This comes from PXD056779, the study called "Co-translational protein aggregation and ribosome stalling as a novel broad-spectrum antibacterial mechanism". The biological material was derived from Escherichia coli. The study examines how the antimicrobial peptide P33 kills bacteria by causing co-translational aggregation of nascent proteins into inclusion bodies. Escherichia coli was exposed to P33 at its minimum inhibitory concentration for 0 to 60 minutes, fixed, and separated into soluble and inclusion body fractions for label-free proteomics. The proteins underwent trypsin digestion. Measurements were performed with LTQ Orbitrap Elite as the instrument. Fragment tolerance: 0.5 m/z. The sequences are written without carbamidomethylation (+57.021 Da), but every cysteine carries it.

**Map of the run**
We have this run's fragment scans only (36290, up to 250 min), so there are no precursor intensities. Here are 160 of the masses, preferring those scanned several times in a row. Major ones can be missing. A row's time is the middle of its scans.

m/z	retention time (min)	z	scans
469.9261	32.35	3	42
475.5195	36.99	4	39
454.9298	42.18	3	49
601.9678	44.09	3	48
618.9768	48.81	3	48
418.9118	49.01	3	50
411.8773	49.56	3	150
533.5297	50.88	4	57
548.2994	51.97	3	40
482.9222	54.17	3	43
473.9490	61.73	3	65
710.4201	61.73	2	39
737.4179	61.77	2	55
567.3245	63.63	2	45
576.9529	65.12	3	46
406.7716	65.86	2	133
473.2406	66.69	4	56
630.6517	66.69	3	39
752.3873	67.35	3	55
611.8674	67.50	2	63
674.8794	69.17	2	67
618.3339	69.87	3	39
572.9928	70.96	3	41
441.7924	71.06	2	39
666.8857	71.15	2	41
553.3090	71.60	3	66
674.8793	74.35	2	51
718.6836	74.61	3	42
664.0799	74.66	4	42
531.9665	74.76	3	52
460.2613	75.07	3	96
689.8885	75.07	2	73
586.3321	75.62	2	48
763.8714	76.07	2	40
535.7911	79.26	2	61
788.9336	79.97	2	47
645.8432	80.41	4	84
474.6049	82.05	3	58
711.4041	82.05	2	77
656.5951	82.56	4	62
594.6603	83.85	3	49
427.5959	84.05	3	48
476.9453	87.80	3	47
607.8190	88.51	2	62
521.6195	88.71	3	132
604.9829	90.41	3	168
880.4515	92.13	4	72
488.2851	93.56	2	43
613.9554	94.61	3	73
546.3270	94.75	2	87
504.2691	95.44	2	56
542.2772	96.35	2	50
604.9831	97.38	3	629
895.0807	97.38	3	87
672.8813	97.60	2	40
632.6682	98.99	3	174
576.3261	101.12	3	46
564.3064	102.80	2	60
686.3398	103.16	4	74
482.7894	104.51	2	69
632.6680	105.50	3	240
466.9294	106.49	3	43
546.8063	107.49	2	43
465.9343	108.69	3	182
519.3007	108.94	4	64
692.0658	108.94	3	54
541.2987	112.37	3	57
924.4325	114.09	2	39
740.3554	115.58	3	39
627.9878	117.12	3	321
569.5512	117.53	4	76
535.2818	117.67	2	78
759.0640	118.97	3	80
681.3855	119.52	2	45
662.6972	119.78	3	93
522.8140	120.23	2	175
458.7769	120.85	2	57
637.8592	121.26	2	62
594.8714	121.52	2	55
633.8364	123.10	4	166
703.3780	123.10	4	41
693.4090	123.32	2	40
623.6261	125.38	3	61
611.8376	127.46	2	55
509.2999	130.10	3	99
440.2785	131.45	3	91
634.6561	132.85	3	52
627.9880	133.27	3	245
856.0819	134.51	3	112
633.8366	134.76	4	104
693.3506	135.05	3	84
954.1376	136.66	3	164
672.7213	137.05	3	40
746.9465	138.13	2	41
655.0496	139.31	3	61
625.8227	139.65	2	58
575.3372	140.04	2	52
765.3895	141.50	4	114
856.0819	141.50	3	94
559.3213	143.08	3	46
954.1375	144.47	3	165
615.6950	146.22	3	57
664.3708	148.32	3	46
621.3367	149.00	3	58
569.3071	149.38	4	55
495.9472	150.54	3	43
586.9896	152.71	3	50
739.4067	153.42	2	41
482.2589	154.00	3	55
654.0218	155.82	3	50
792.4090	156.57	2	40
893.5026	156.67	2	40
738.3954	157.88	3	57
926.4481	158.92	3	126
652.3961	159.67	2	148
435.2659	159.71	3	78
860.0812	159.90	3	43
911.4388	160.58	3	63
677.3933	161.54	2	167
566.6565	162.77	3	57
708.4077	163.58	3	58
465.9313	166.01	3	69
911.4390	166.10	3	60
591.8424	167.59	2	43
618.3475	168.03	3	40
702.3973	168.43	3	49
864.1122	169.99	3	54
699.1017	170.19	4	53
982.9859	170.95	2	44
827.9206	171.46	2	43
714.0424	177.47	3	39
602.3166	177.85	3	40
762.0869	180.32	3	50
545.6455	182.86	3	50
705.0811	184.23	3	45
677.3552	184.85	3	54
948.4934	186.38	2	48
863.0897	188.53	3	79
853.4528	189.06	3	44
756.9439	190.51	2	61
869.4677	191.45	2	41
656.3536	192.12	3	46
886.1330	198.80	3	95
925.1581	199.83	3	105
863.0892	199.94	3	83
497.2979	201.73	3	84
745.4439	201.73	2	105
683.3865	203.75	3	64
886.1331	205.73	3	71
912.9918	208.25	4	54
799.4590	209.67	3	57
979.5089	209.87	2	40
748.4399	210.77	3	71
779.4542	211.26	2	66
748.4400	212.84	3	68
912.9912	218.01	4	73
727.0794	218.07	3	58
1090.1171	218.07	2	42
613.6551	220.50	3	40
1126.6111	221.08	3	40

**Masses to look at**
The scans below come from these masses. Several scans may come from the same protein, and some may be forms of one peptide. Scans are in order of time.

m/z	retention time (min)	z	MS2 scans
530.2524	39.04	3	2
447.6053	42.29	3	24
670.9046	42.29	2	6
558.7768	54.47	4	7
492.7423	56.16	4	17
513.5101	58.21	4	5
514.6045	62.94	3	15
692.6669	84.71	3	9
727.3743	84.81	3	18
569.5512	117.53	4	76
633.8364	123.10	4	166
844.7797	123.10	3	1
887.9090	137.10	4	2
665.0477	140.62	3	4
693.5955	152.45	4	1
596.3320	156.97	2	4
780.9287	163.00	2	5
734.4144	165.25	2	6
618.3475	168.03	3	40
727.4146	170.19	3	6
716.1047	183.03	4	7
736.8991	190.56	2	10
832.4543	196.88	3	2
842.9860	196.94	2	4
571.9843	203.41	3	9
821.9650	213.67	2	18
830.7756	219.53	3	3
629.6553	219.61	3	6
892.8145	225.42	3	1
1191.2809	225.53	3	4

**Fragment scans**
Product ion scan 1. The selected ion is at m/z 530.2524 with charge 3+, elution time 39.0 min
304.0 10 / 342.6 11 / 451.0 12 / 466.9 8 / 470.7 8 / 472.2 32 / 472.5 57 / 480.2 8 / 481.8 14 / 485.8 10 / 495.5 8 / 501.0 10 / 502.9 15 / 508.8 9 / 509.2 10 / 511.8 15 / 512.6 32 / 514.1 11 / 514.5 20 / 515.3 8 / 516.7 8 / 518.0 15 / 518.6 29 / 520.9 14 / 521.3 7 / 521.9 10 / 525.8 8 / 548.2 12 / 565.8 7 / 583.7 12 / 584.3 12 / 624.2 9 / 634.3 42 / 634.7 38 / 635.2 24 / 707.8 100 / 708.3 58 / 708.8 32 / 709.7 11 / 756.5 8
Match: SSFTAM(ox)YTAVTTHR, 0.90
Fragment assignments: 472.5 [y12^3] | 514.1 [y4] | 548.2 [y9^2] | 584.3 [y10^2] | 634.3 [y11^2] | 707.8 [y12^2 or b13^2]

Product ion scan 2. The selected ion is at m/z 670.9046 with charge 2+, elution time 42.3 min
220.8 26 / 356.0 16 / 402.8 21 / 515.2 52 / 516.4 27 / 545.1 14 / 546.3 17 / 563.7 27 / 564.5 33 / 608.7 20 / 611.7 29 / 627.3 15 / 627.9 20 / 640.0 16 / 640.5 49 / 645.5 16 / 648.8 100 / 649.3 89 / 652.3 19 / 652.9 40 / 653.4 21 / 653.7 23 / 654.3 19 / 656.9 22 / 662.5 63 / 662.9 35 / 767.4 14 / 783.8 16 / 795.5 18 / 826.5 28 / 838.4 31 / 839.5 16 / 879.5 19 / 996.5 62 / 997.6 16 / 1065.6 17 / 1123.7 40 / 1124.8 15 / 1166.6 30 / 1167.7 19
Match: TLLGTALRPAATR, 0.90
Fragment assignments: 515.2 [y5] | 563.7 [y11^2] | 652.3 [b7-H2O] | 767.4 [y7-NH3] | 826.5 [b8] | 1065.6 [b11] | 1166.6 [b12] | 1167.7 [b12 M+1]

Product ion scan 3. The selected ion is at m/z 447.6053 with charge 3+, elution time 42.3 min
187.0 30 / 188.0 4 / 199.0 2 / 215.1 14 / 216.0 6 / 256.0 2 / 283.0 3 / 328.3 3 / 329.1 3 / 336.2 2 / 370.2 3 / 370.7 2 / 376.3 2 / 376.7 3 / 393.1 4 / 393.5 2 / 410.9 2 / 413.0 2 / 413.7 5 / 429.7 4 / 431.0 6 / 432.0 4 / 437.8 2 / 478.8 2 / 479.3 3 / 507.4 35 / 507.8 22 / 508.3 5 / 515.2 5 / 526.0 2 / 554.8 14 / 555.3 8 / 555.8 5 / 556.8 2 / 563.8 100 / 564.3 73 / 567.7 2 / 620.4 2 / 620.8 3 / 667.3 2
Match: TLLGTALRPAATR, 0.99
Fragment assignments: 187.0 [a2] | 215.1 [b2] | 328.3 [b3] | 478.8 [y9^2] | 507.4 [y10^2] | 515.2 [y5] | 554.8 [y11-H2O^2] | 563.8 [y11^2]

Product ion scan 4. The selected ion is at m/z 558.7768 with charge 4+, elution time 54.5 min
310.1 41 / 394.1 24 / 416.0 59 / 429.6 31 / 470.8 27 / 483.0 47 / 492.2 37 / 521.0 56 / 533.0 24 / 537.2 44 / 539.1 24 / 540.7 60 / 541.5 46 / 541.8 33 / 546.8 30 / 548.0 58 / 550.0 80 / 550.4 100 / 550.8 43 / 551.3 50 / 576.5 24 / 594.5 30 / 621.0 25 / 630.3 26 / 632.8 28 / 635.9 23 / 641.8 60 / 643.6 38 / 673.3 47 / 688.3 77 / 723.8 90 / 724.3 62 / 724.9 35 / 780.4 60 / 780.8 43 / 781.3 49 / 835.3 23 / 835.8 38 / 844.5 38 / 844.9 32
Match: RCVEQLANWHKELEEYK, 0.90
Fragment assignments: 310.1 [y2] | 394.1 [b6^2] | 416.0 [b3] | 483.0 [y11^3] | 673.3 [b5] | 688.3 [y10^2] | 723.8 [y11^2] | 780.4 [y12^2] | 835.3 [y13-H2O^2] | 844.5 [y13^2]

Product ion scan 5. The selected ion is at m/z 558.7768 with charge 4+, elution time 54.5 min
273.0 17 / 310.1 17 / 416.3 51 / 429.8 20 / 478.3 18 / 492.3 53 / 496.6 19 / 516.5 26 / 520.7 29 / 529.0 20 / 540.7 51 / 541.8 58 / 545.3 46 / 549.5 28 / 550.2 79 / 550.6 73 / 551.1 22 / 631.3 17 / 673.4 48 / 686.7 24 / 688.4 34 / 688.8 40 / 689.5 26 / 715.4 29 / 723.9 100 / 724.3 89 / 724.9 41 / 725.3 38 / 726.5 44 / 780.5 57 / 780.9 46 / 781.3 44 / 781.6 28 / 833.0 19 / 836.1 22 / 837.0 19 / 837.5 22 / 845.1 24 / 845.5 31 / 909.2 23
The same precursor as scan 4 and at about the same time. Recurring here: scan 4's b3, b5, y2, y10^2, y11^2 and y12^2.
Match: RCVEQLANWHKELEEYK, 0.99
Fragment assignments: 310.1 [y2] | 416.3 [b3] | 520.7 [y12^3] | 545.3 [b4] | 631.3 [y9^2] | 673.4 [b5] | 688.4 [y10^2] | 723.9 [y11^2] | 780.5 [y12^2] | 833.0 [b13^2] | 909.2 [y14^2]

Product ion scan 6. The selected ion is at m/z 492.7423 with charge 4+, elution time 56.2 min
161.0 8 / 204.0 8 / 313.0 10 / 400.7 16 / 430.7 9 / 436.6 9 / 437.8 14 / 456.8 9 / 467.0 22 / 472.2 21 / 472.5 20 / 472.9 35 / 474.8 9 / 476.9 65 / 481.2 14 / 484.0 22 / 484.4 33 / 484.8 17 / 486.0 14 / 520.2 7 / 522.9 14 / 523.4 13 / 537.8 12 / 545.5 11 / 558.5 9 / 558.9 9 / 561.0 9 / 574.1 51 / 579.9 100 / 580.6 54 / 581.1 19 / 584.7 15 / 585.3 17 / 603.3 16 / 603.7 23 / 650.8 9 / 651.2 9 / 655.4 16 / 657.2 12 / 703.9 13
Match: CAGINHM(ox)AFYLELERK, 0.99
Fragment assignments: 204.0 [a2] | 400.7 [b7^2] | 545.5 [y4] | 579.9 [y14^3] | 584.7 [y9^2]

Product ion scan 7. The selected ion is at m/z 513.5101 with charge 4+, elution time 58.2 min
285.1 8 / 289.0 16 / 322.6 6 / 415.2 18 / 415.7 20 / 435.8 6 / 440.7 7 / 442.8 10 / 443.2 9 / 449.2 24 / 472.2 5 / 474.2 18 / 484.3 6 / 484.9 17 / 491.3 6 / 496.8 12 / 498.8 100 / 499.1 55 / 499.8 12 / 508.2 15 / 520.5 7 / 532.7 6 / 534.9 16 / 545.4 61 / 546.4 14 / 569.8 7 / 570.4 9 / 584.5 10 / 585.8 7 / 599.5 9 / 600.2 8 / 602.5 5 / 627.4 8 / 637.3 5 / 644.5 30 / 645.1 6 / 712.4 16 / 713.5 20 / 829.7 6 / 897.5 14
Match: MKPQVYHVDAFTSQPFR, 0.98
Fragment assignments: 435.8 [y11^3] | 442.8 [b7^2] | 534.9 [y9^2] | 545.4 [b14^3] | 584.5 [y10^2 or b5]

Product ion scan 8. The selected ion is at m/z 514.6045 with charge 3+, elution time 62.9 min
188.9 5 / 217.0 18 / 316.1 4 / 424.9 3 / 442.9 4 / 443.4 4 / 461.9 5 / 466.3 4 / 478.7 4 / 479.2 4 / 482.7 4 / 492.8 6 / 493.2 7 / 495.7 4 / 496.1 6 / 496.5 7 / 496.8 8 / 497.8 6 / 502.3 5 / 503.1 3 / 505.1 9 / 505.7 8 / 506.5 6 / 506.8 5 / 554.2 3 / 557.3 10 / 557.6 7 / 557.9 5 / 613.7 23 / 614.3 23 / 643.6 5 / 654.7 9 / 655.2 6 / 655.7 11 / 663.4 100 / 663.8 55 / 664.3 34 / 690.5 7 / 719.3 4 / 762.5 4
Match: SEVLTHIGNEMLAK, 0.90
Fragment assignments: 217.0 [b2] | 316.1 [b3] | 557.3 [y10^2] | 613.7 [y11^2] | 663.8 [y12^2]

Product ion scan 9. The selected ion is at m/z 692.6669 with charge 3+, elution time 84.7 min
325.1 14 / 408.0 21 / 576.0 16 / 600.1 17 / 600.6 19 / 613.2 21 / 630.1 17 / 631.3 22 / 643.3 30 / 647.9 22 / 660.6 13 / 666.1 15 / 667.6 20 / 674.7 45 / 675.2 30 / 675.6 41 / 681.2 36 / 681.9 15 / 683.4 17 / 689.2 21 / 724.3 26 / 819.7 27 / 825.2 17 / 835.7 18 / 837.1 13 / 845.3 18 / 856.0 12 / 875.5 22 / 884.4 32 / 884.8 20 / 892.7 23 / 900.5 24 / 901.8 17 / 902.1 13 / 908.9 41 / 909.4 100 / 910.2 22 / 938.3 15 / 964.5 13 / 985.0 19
Against scan 5, this peptide measures about 156.10 Da lighter. The peaks in common include that scan's y9^2, y11^2 and y14^2.
Match: CVEQLANWHKELEEYK, 0.90
Fragment assignments: 630.1 [b5] | 631.3 [y9^2] | 681.2 [y5] | 683.4 [b6-H2O] | 724.3 [y11^2] | 819.7 [b13^2] | 884.4 [b14^2] | 909.4 [y14^2] | 938.3 [y7]

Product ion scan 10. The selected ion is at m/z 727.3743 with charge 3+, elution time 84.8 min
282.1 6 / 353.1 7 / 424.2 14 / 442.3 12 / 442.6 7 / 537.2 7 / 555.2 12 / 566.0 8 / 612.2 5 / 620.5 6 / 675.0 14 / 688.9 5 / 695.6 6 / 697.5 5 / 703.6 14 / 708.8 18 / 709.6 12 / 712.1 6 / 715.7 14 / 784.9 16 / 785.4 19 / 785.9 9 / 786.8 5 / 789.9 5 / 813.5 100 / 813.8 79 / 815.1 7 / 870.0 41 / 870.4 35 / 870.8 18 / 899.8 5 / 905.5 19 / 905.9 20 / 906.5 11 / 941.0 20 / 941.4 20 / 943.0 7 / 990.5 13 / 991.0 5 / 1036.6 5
Match: EAVAAIGYPCIVKPVM(ox)SSSGK, 0.90
Fragment assignments: 282.1 [b3-H2O] | 353.1 [b4-H2O] | 424.2 [b5-H2O] | 442.3 [b5] | 555.2 [b6] | 566.0 [y11-H2O^2] | 703.6 [y13^2] | 784.9 [y14^2 or b15^2] | 813.5 [y15^2] | 870.0 [y16^2] | 905.9 [y17^2] | 941.4 [y18^2] | 990.5 [y19^2]

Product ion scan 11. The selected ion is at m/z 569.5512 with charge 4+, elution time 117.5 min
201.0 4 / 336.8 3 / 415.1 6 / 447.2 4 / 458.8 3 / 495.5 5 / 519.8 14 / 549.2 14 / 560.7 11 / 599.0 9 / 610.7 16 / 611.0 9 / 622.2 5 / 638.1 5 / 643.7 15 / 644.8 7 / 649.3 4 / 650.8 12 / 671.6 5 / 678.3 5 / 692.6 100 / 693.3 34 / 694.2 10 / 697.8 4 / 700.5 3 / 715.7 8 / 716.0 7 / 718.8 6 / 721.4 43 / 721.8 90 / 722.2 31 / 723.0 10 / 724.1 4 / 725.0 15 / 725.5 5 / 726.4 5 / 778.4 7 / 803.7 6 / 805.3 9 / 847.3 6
Match: ISFVDRSEVLTHIGNEM(ox)LAK, 0.95
Fragment assignments: 447.2 [b4] | 610.7 [y16^3] | 622.2 [y11^2] | 671.6 [y12^2] | 693.3 [b12^2] | 700.5 [b6-H2O] | 721.4 [y6] | 721.8 [y19^3] | 778.4 [y7] | 805.3 [b7]

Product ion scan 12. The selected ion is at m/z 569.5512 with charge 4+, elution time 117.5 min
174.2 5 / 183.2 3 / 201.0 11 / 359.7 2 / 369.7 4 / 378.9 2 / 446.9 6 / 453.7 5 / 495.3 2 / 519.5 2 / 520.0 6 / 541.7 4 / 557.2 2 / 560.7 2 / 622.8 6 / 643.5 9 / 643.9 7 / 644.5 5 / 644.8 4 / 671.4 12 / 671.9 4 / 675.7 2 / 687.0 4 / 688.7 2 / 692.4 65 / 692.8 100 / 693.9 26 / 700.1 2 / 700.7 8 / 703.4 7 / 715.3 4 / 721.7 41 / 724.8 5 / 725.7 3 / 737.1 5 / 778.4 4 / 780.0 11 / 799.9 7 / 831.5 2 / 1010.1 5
Same precursor as scan 11 and at about the same time. Shared peaks include scan 11's y7, y12^2 and y19^3.
Match: ISFVDRSEVLTHIGNEM(ox)LAK, 0.99
Fragment assignments: 201.0 [b2] | 359.7 [b6^2] | 643.5 [y17^3] | 671.4 [y12^2] | 692.4 [y18^3] | 692.8 [b12^2] | 721.7 [y19^3] | 778.4 [y7]

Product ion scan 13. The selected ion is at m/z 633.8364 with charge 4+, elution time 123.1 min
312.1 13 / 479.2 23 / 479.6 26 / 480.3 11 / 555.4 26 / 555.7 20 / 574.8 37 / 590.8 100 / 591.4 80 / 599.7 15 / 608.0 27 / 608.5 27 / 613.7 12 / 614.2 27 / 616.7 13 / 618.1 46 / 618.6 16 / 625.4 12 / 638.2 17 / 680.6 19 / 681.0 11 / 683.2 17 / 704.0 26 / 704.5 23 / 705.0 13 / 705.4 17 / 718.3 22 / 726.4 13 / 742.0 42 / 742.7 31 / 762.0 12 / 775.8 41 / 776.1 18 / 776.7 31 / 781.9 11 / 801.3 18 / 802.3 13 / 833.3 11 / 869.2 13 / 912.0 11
Match: TAHIALM(ox)DIDPTRLEESHIVVR, 0.90
Fragment assignments: 680.6 [y17^3] | 718.3 [y12^2] | 726.4 [b13^2 or a7] | 742.0 [y19^3] | 775.8 [y13^2] | 869.2 [b8] | 912.0 [b16^2]

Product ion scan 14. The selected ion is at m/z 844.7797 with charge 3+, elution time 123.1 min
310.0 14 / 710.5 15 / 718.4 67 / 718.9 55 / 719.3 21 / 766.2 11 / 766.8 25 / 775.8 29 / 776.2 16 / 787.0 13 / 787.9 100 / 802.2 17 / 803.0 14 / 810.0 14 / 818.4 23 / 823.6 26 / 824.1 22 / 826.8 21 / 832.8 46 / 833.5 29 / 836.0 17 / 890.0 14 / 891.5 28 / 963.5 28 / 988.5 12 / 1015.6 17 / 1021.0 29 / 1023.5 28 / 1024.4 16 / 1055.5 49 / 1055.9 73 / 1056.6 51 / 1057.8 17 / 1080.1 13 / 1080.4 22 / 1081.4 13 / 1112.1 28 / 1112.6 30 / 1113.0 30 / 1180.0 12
Match: TAHIALM(ox)DIDPTRLEESHIVVR, 0.99
Fragment assignments: 310.0 [b3] | 710.5 [y6] | 718.4 [y12^2] | 775.8 [y13^2] | 787.0 [b21^3] | 787.9 [y20^3] | 823.6 [y14-H2O^2] | 832.8 [y14^2] | 890.0 [y15^2] | 963.5 [y16^2] | 1055.9 [y18^2] | 1112.6 [y19^2] | 1180.0 [b21^2]

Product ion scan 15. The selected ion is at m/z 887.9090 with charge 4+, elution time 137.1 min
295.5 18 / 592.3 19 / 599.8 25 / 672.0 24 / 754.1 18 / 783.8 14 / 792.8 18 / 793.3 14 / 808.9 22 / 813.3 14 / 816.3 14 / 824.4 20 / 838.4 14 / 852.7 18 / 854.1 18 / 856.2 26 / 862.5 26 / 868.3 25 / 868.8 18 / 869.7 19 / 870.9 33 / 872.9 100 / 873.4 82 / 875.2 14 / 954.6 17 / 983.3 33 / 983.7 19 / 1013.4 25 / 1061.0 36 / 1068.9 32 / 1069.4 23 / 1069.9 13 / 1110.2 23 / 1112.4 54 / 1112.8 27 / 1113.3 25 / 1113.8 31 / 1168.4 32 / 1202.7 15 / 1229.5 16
Match: LFNHLENNQSQSN(deam)GGYPPYNVELVDENHYR, 0.70 or LFNHLENN(deam)QSQSNGGYPPYNVELVDENHYR, 0.05
The fragments leave the site open.
Fragment assignments for the first candidate: 754.1 [b6] | 792.8 [b14^2] | 824.4 [y13^2] | 868.3 [b7] | 872.9 [y14^2] | 954.6 [y15^2] | 983.3 [y16^2] | 1068.9 [y18^2] | 1110.2 [b9] | 1112.4 [y19^2]

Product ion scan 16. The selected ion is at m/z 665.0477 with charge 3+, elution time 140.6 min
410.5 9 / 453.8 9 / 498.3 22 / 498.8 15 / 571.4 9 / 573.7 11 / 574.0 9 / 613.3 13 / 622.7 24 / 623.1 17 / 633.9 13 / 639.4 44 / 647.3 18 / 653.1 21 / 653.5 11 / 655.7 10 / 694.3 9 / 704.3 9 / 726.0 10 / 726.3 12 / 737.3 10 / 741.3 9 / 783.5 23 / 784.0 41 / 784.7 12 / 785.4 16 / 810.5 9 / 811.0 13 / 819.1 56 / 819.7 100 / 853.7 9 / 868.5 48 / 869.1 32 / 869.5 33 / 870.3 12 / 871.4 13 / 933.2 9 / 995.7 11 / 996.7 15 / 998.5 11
Match: no peptide assigned

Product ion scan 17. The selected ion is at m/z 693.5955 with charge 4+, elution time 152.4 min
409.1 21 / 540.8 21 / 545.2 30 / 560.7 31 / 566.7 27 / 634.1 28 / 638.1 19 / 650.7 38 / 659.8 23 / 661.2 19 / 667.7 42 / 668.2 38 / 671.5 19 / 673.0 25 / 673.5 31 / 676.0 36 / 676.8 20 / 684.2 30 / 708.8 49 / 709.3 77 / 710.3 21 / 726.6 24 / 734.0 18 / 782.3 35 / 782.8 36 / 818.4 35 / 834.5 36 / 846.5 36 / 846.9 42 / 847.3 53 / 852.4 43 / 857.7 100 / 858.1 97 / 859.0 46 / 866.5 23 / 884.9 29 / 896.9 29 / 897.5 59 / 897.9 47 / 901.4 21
Match: TVATAQFFITGAFPGCDIPVHHQEK, 0.90
Fragment assignments: 709.3 [y12^2] | 782.8 [y13^2] | 818.4 [y14^2] | 846.5 [y15^2] | 858.1 [y23^3] | 866.5 [b8] | 896.9 [y16^2]

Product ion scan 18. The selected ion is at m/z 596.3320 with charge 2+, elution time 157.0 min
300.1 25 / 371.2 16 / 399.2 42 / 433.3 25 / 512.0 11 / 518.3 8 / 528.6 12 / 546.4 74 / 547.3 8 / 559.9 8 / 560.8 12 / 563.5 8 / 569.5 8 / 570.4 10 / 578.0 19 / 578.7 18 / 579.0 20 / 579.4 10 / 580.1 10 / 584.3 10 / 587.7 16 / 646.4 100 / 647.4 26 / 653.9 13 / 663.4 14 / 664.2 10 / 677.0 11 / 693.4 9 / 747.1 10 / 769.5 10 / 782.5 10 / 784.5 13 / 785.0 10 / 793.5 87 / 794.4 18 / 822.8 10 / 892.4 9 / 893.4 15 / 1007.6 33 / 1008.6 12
Match: AIDVFPQFVR, 0.99
Fragment assignments: 300.1 [b3] | 371.2 [a4] | 399.2 [b4] | 546.4 [b5] | 547.3 [b5 M+1] | 560.8 [y9^2] | 646.4 [y5] | 647.4 [y5 M+1] | 793.5 [y6] | 794.4 [y6 M+1] | 892.4 [y7] | 1007.6 [y8] | 1008.6 [y8 M+1]

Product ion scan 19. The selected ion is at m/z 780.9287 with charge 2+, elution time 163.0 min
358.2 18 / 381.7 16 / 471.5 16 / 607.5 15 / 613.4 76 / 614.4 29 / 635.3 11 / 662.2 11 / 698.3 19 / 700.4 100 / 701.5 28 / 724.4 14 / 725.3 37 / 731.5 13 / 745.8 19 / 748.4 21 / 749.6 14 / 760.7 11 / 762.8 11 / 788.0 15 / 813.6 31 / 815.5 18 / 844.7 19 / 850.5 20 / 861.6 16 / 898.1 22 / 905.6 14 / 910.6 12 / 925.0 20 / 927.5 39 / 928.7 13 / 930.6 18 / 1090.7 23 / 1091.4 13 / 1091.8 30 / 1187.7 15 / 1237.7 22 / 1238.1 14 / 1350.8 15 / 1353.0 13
Match: LPLFYNLSPVNQR, 0.99
Fragment assignments: 471.5 [b4] | 613.4 [y5] | 614.4 [y5 M+1] | 700.4 [y6] | 701.5 [y6 M+1] | 724.4 [y12^2] | 731.5 [b6-NH3] | 748.4 [b6] | 813.6 [y7] | 844.7 [b7-NH3] | 861.6 [b7] | 910.6 [y8-NH3] | 927.5 [y8] | 928.7 [y8 M+1] | 930.6 [b8-H2O] | 1090.7 [y9] | 1237.7 [y10] | 1350.8 [y11]

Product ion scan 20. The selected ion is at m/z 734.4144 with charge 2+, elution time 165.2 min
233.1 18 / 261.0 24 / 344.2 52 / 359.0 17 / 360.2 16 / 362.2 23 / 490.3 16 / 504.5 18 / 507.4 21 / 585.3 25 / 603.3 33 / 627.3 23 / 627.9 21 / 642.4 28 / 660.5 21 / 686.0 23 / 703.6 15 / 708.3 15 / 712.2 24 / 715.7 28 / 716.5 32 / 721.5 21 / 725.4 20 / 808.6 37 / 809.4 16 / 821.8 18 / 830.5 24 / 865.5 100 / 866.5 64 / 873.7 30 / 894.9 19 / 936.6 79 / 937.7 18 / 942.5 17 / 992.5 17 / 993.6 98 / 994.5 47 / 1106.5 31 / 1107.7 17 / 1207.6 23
Match: ITFIGAGSTIFVKN, 0.99
Fragment assignments: 261.0 [y2] | 344.2 [b3-H2O] | 360.2 [y3] | 362.2 [b3] | 490.3 [y4-NH3] | 504.5 [a5] | 507.4 [y4] | 585.3 [b6-H2O] | 603.3 [b6] | 627.3 [y12^2] | 642.4 [b7-H2O] | 660.5 [b7] | 721.5 [y6] | 725.4 [parent-H2O^2] | 808.6 [y7] | 809.4 [y7 M+1] | 830.5 [b9-H2O] | 865.5 [y8] | 866.5 [y8 M+1] | 936.6 [y9] | 937.7 [y9 M+1] | 993.6 [y10] | 994.5 [y10 M+1] | 1106.5 [y11] | 1107.7 [y11 M+1] | 1207.6 [b12]

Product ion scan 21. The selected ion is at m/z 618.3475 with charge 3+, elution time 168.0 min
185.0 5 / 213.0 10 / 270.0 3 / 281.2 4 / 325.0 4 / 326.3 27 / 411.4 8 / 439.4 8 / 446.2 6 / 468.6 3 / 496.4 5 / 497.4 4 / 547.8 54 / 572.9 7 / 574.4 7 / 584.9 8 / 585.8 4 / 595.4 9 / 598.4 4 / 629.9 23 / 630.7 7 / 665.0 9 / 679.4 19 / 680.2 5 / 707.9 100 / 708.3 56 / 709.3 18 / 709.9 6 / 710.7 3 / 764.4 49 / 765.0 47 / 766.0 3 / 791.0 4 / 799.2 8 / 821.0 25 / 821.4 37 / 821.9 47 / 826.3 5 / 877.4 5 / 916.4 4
Match: VLILGVN(deam)GFIGNHLTER, 0.30 or VLILGVNGFIGN(deam)HLTER, 0.10
The fragments leave the site open.
Fragment assignments for the first candidate: 213.0 [b2] | 326.3 [b3] | 439.4 [b4] | 496.4 [b5] | 547.8 [y15^3] | 595.4 [b6] | 629.9 [y11^2] | 679.4 [y12^2] | 707.9 [y13^2] | 764.4 [y14^2] | 821.4 [y15^2] | 826.3 [y7]

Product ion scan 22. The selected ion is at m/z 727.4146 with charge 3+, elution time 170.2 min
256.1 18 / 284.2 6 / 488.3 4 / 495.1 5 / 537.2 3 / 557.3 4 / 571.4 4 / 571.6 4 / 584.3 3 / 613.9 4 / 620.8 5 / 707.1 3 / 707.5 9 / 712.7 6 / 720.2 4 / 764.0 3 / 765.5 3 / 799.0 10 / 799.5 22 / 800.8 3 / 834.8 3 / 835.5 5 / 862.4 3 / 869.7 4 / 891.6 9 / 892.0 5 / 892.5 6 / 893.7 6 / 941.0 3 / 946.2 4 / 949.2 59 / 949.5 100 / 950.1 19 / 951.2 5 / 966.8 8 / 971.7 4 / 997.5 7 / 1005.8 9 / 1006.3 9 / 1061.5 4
Match: AVINPGVTIGDNVVVASGAVVTK, 0.60
Fragment assignments: 256.1 [a3] | 284.2 [b3] | 557.3 [y6-NH3] | 765.5 [y16^2] | 892.0 [y19^2] | 949.5 [y20^2] | 1005.8 [y21^2]

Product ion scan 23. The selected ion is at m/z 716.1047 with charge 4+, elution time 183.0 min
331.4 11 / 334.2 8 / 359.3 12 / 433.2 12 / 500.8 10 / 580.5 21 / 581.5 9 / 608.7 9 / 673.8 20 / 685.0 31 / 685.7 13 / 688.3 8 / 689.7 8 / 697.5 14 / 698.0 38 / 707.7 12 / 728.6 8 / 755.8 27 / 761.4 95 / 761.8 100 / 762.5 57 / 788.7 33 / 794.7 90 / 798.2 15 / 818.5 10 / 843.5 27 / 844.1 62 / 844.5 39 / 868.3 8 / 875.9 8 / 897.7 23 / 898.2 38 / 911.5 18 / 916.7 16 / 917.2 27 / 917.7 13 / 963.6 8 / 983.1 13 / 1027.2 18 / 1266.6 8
Match: LGYFVTESSEHFAEYTPWFIKPGR, 0.90
Fragment assignments: 334.2 [b3] | 359.3 [y6^2] | 500.8 [y8^2] | 580.5 [b5] | 581.5 [b5 M+1] | 685.0 [y17^3] | 688.3 [y11-H2O^2] | 697.5 [y11^2] | 761.8 [y19^3] | 794.7 [y20^3] | 843.5 [y21^3] | 898.2 [y22^3] | 917.2 [y23^3] | 983.1 [y16^2]

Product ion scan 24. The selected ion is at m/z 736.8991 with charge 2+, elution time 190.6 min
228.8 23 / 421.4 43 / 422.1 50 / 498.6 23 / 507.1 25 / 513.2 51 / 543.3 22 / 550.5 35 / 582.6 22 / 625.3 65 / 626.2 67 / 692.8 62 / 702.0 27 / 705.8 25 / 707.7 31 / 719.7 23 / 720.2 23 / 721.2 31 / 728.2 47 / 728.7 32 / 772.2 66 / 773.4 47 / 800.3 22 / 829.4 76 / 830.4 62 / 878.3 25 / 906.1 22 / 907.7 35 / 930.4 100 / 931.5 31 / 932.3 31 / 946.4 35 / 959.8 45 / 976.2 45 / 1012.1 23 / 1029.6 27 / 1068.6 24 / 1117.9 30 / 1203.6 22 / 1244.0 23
Match: GVISSVTGFGFFVR, 0.99
Fragment assignments: 421.4 [y3] | 543.3 [b6] | 625.3 [y5] | 728.2 [parent-H2O^2] | 728.7 [parent-NH3^2] | 772.2 [y6] | 829.4 [y7] | 930.4 [y8] | 931.5 [y8 M+1] | 1029.6 [y9] | 1203.6 [y11]

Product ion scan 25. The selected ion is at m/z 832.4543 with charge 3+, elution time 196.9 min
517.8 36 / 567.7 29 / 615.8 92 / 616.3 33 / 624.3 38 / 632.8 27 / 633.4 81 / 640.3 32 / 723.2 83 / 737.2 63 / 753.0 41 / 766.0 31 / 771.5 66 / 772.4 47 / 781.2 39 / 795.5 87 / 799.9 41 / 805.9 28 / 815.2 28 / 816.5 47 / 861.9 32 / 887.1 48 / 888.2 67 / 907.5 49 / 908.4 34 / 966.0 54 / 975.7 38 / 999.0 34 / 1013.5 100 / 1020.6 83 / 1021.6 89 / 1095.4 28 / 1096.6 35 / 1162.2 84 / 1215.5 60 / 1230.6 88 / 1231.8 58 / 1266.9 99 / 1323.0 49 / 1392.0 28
Match: LEGRDPNTLVGLPLIALCQM(ox)LR, 0.90
Fragment assignments: 567.7 [y9^2 or b11-H2O^2] | 633.4 [b12^2] | 723.2 [y5] | 887.1 [b17^2] | 907.5 [y7] | 908.4 [y7 M+1] | 1020.6 [y8 or y18^2] | 1095.4 [b10 or b20-H2O^2] | 1230.6 [y10] | 1231.8 [y10 M+1]

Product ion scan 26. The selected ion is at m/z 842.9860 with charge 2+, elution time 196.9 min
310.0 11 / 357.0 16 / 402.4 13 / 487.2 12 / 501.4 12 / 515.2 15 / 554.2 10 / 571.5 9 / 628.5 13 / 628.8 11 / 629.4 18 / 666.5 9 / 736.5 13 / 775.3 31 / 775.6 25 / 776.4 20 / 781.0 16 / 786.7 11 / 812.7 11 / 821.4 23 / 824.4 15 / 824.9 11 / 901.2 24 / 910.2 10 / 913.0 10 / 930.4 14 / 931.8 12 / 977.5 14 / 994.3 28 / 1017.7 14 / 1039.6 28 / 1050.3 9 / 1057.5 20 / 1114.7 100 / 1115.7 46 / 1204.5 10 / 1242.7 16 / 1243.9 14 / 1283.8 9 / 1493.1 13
Match: ITLDQPEIFLIQVR, 0.99
Fragment assignments: 402.4 [y3] | 515.2 [y4] | 554.2 [b5-NH3] | 571.5 [b5] | 628.5 [y5] | 775.3 [y6] | 786.7 [y13^2] | 1017.7 [y8] | 1039.6 [b9-H2O] | 1057.5 [b9] | 1114.7 [y9] | 1115.7 [y9 M+1] | 1242.7 [y10] | 1283.8 [b11]

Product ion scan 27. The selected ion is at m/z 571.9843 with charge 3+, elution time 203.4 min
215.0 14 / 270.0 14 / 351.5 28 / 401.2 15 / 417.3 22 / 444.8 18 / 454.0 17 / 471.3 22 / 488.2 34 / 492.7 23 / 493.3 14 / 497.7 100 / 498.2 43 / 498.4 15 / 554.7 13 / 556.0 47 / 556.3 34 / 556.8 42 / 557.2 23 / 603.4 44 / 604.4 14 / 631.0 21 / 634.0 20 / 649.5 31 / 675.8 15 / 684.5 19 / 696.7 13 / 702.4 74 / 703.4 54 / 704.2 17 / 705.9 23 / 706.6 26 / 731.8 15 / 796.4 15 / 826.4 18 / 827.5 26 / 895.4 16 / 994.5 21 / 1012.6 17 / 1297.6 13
Match: LGVALATAESVVDAIER, 0.99
Fragment assignments: 270.0 [b3] | 401.2 [y7^2] | 417.3 [y3] | 444.8 [y8^2] | 471.3 [y4-NH3] | 488.2 [y4] | 497.7 [b11-H2O^2] | 556.0 [b12^2] | 603.4 [y5] | 604.4 [y5 M+1] | 631.0 [y12^2] | 649.5 [b14^2] | 684.5 [y6-H2O] | 702.4 [y6] | 705.9 [b15^2] | 826.4 [b9] | 994.5 [b11-H2O] | 1012.6 [b11] | 1297.6 [b14]

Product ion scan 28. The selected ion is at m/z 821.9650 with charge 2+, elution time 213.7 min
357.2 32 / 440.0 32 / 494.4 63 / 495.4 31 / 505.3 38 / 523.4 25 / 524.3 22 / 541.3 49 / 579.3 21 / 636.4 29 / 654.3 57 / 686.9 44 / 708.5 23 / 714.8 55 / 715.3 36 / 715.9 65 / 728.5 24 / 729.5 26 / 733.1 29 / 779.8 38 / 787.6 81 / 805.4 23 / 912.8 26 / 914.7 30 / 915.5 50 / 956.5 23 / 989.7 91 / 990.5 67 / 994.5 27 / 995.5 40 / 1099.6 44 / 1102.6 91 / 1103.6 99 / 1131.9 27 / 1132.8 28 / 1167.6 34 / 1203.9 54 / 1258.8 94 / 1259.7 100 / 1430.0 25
Match: TLGIGVINFAYYLAK, 0.90
Fragment assignments: 494.4 [y4] | 523.4 [b6-H2O] | 541.3 [b6] | 636.4 [b7-H2O] | 654.3 [b7] | 714.8 [y13^2] | 728.5 [y6] | 915.5 [b9] | 989.7 [y8] | 990.5 [y8 M+1] | 1102.6 [y9] | 1132.8 [b11-NH3] | 1258.8 [y11]

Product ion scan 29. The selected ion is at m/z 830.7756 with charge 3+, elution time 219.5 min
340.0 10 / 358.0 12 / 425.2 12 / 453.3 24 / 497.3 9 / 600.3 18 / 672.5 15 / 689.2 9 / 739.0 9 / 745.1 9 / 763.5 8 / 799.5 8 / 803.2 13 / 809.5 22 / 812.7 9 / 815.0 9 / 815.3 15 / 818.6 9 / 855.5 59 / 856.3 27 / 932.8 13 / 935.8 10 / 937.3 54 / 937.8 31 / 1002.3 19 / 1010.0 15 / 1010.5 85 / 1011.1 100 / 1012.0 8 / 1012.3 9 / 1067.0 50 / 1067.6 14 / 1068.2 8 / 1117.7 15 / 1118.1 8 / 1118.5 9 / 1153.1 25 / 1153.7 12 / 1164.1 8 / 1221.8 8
Match: GGAATLFYPM(ox)WHLEVESLLVLK, 0.90
Fragment assignments: 358.0 [b5] | 453.3 [b6-H2O] | 600.3 [b7-H2O] | 672.5 [y6] | 763.5 [b8-H2O or y19-H2O^3] | 855.5 [y14^2] | 937.3 [y15^2] | 1010.0 [b18^2] | 1067.6 [y17^2] | 1117.7 [y18^2] | 1153.1 [y19^2]

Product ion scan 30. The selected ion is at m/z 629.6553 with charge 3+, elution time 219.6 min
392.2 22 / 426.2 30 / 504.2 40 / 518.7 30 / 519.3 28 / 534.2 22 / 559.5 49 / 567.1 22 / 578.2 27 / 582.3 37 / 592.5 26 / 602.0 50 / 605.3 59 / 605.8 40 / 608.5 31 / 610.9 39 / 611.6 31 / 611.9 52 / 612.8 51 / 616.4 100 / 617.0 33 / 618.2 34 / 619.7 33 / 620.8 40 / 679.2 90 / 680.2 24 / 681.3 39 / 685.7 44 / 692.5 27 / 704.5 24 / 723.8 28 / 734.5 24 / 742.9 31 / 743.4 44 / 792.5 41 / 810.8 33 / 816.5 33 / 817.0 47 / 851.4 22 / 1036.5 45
Match: AALFTTVM(ox)PFIFNYVH, 0.99
Fragment assignments: 426.2 [b8^2] | 504.2 [b5] | 518.7 [y8^2] | 592.5 [y9^2] | 605.3 [b6 or b11^2] | 679.2 [y5] | 680.2 [y5 M+1] | 692.5 [y11^2] | 704.5 [b7] | 742.9 [y12^2] | 792.5 [y6] | 816.5 [y13^2] | 851.4 [b8] | 1036.5 [y8]

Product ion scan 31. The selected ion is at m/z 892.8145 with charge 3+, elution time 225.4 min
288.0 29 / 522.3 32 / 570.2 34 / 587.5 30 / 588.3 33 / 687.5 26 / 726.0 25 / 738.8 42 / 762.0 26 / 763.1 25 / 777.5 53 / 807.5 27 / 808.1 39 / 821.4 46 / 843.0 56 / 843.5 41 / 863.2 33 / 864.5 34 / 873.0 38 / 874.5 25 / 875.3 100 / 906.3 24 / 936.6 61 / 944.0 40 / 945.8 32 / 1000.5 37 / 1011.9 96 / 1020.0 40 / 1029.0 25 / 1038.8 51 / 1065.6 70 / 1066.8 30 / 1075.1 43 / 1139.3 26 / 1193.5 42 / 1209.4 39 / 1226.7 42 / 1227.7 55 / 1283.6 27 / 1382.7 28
Match: VTIMLEELLALGVTGAEYDAWLIR, 0.90
Fragment assignments: 288.0 [y2] | 587.5 [y4] | 687.5 [b6] | 726.0 [y13^2] | 762.0 [b15-H2O^2] | 874.5 [y16^2] | 936.6 [y7] | 1065.6 [y8] | 1066.8 [y8 M+1] | 1193.5 [y10] | 1226.7 [b11] | 1283.6 [b12] | 1382.7 [b13]

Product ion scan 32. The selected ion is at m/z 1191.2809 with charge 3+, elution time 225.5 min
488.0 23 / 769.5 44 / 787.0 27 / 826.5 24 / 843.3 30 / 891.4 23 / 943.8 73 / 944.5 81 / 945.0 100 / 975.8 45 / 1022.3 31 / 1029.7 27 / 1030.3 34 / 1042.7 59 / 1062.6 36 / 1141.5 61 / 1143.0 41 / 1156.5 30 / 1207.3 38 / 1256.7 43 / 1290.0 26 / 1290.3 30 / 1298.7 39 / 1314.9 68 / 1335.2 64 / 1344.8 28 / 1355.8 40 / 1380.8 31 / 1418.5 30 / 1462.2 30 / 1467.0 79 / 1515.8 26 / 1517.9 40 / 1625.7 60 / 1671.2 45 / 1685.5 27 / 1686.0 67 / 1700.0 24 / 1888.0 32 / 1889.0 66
Match: GWVPDGAIHAIADVLGIPASDVEGVATFYSQIFR, 0.60
Fragment assignments: 787.0 [b16^2] | 843.3 [b17^2] | 943.8 [y17^2] | 1143.0 [b23^2] | 1462.2 [b29^2] | 1515.8 [b15] | 1625.7 [b32^2] | 1686.0 [b17]

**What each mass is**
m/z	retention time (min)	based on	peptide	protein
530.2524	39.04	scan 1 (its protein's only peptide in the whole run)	SSFTAM(ox)YTAVTTHR	gor (rests on one peptide)
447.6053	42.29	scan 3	TLLGTALRPAATR	purT
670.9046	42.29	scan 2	TLLGTALRPAATR	purT
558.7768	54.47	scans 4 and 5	RCVEQLANWHKELEEYK	melA
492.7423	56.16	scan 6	CAGINHM(ox)AFYLELERK	melA
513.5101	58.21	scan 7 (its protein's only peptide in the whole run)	MKPQVYHVDAFTSQPFR	yddE (rests on one peptide)
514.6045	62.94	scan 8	SEVLTHIGNEMLAK	gatA
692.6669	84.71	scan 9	CVEQLANWHKELEEYK	melA
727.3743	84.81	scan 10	EAVAAIGYPCIVKPVM(ox)SSSGK	purT
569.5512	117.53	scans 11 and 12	ISFVDRSEVLTHIGNEM(ox)LAK	gatA
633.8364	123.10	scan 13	TAHIALM(ox)DIDPTRLEESHIVVR	melA
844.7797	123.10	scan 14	TAHIALM(ox)DIDPTRLEESHIVVR	melA
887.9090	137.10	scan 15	LFNHLENNQSQSN(deam)GGYPPYNVELVDENHYR (uncertain)	ibpA, if the peptide is right
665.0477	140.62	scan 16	unlabelled	-
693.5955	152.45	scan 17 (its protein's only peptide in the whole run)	TVATAQFFITGAFPGCDIPVHHQEK	agp (rests on one peptide)
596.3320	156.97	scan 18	AIDVFPQFVR	yphG
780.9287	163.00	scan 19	LPLFYNLSPVNQR	wecE
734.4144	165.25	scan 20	ITFIGAGSTIFVKN	melA
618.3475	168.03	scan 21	VLILGVN(deam)GFIGNHLTER (only a guess)	arnA, if the peptide is right
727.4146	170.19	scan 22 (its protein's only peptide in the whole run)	AVINPGVTIGDNVVVASGAVVTK (uncertain)	maa, if the peptide is right (rests on one peptide)
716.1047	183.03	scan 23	LGYFVTESSEHFAEYTPWFIKPGR	melA
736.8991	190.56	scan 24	GVISSVTGFGFFVR	rnr
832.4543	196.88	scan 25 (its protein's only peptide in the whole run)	LEGRDPNTLVGLPLIALCQM(ox)LR	yceF (rests on one peptide)
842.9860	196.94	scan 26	ITLDQPEIFLIQVR	ptsP
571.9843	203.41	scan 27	LGVALATAESVVDAIER	purT
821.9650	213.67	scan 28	TLGIGVINFAYYLAK	nrdA
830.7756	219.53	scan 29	GGAATLFYPM(ox)WHLEVESLLVLK	nrdA
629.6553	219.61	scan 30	AALFTTVM(ox)PFIFNYVH	a variant or close relative of yphG
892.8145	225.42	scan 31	VTIMLEELLALGVTGAEYDAWLIR	yghU
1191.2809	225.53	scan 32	GWVPDGAIHAIADVLGIPASDVEGVATFYSQIFR (uncertain)	nuoE, if the peptide is right

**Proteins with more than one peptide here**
- Scans 2, 3, 10 and 27: 3 peptides of Formate-dependent phosphoribosylglycinamide formyltransferase (purT, Q8XCJ9). These scans cover residues 2-14, 143-163 and 364-380 of its 392 residues.
- Scans 4, 5, 6, 9, 13, 14, 20 and 23: 6 peptides of Alpha-galactosidase (melA, P06720). These scans cover residues 7-20, 33-54, 198-213, 258-281 and 298-314 of its 451 residues.
- Scans 8, 11 and 12: 2 peptides of PTS system galactitol-specific EIIA component (gatA, P69814). These scans cover residues 10-29 of its 150 residues.
- Scans 18 and 30: 2 peptides of Uncharacterized protein YphG (yphG, P76585) or of its close relatives.
- Scans 28 and 29: 2 peptides of Ribonucleoside-diphosphate reductase 1 subunit alpha (nrdA, P00452). These scans cover residues 299-320 and 512-526 of its 761 residues.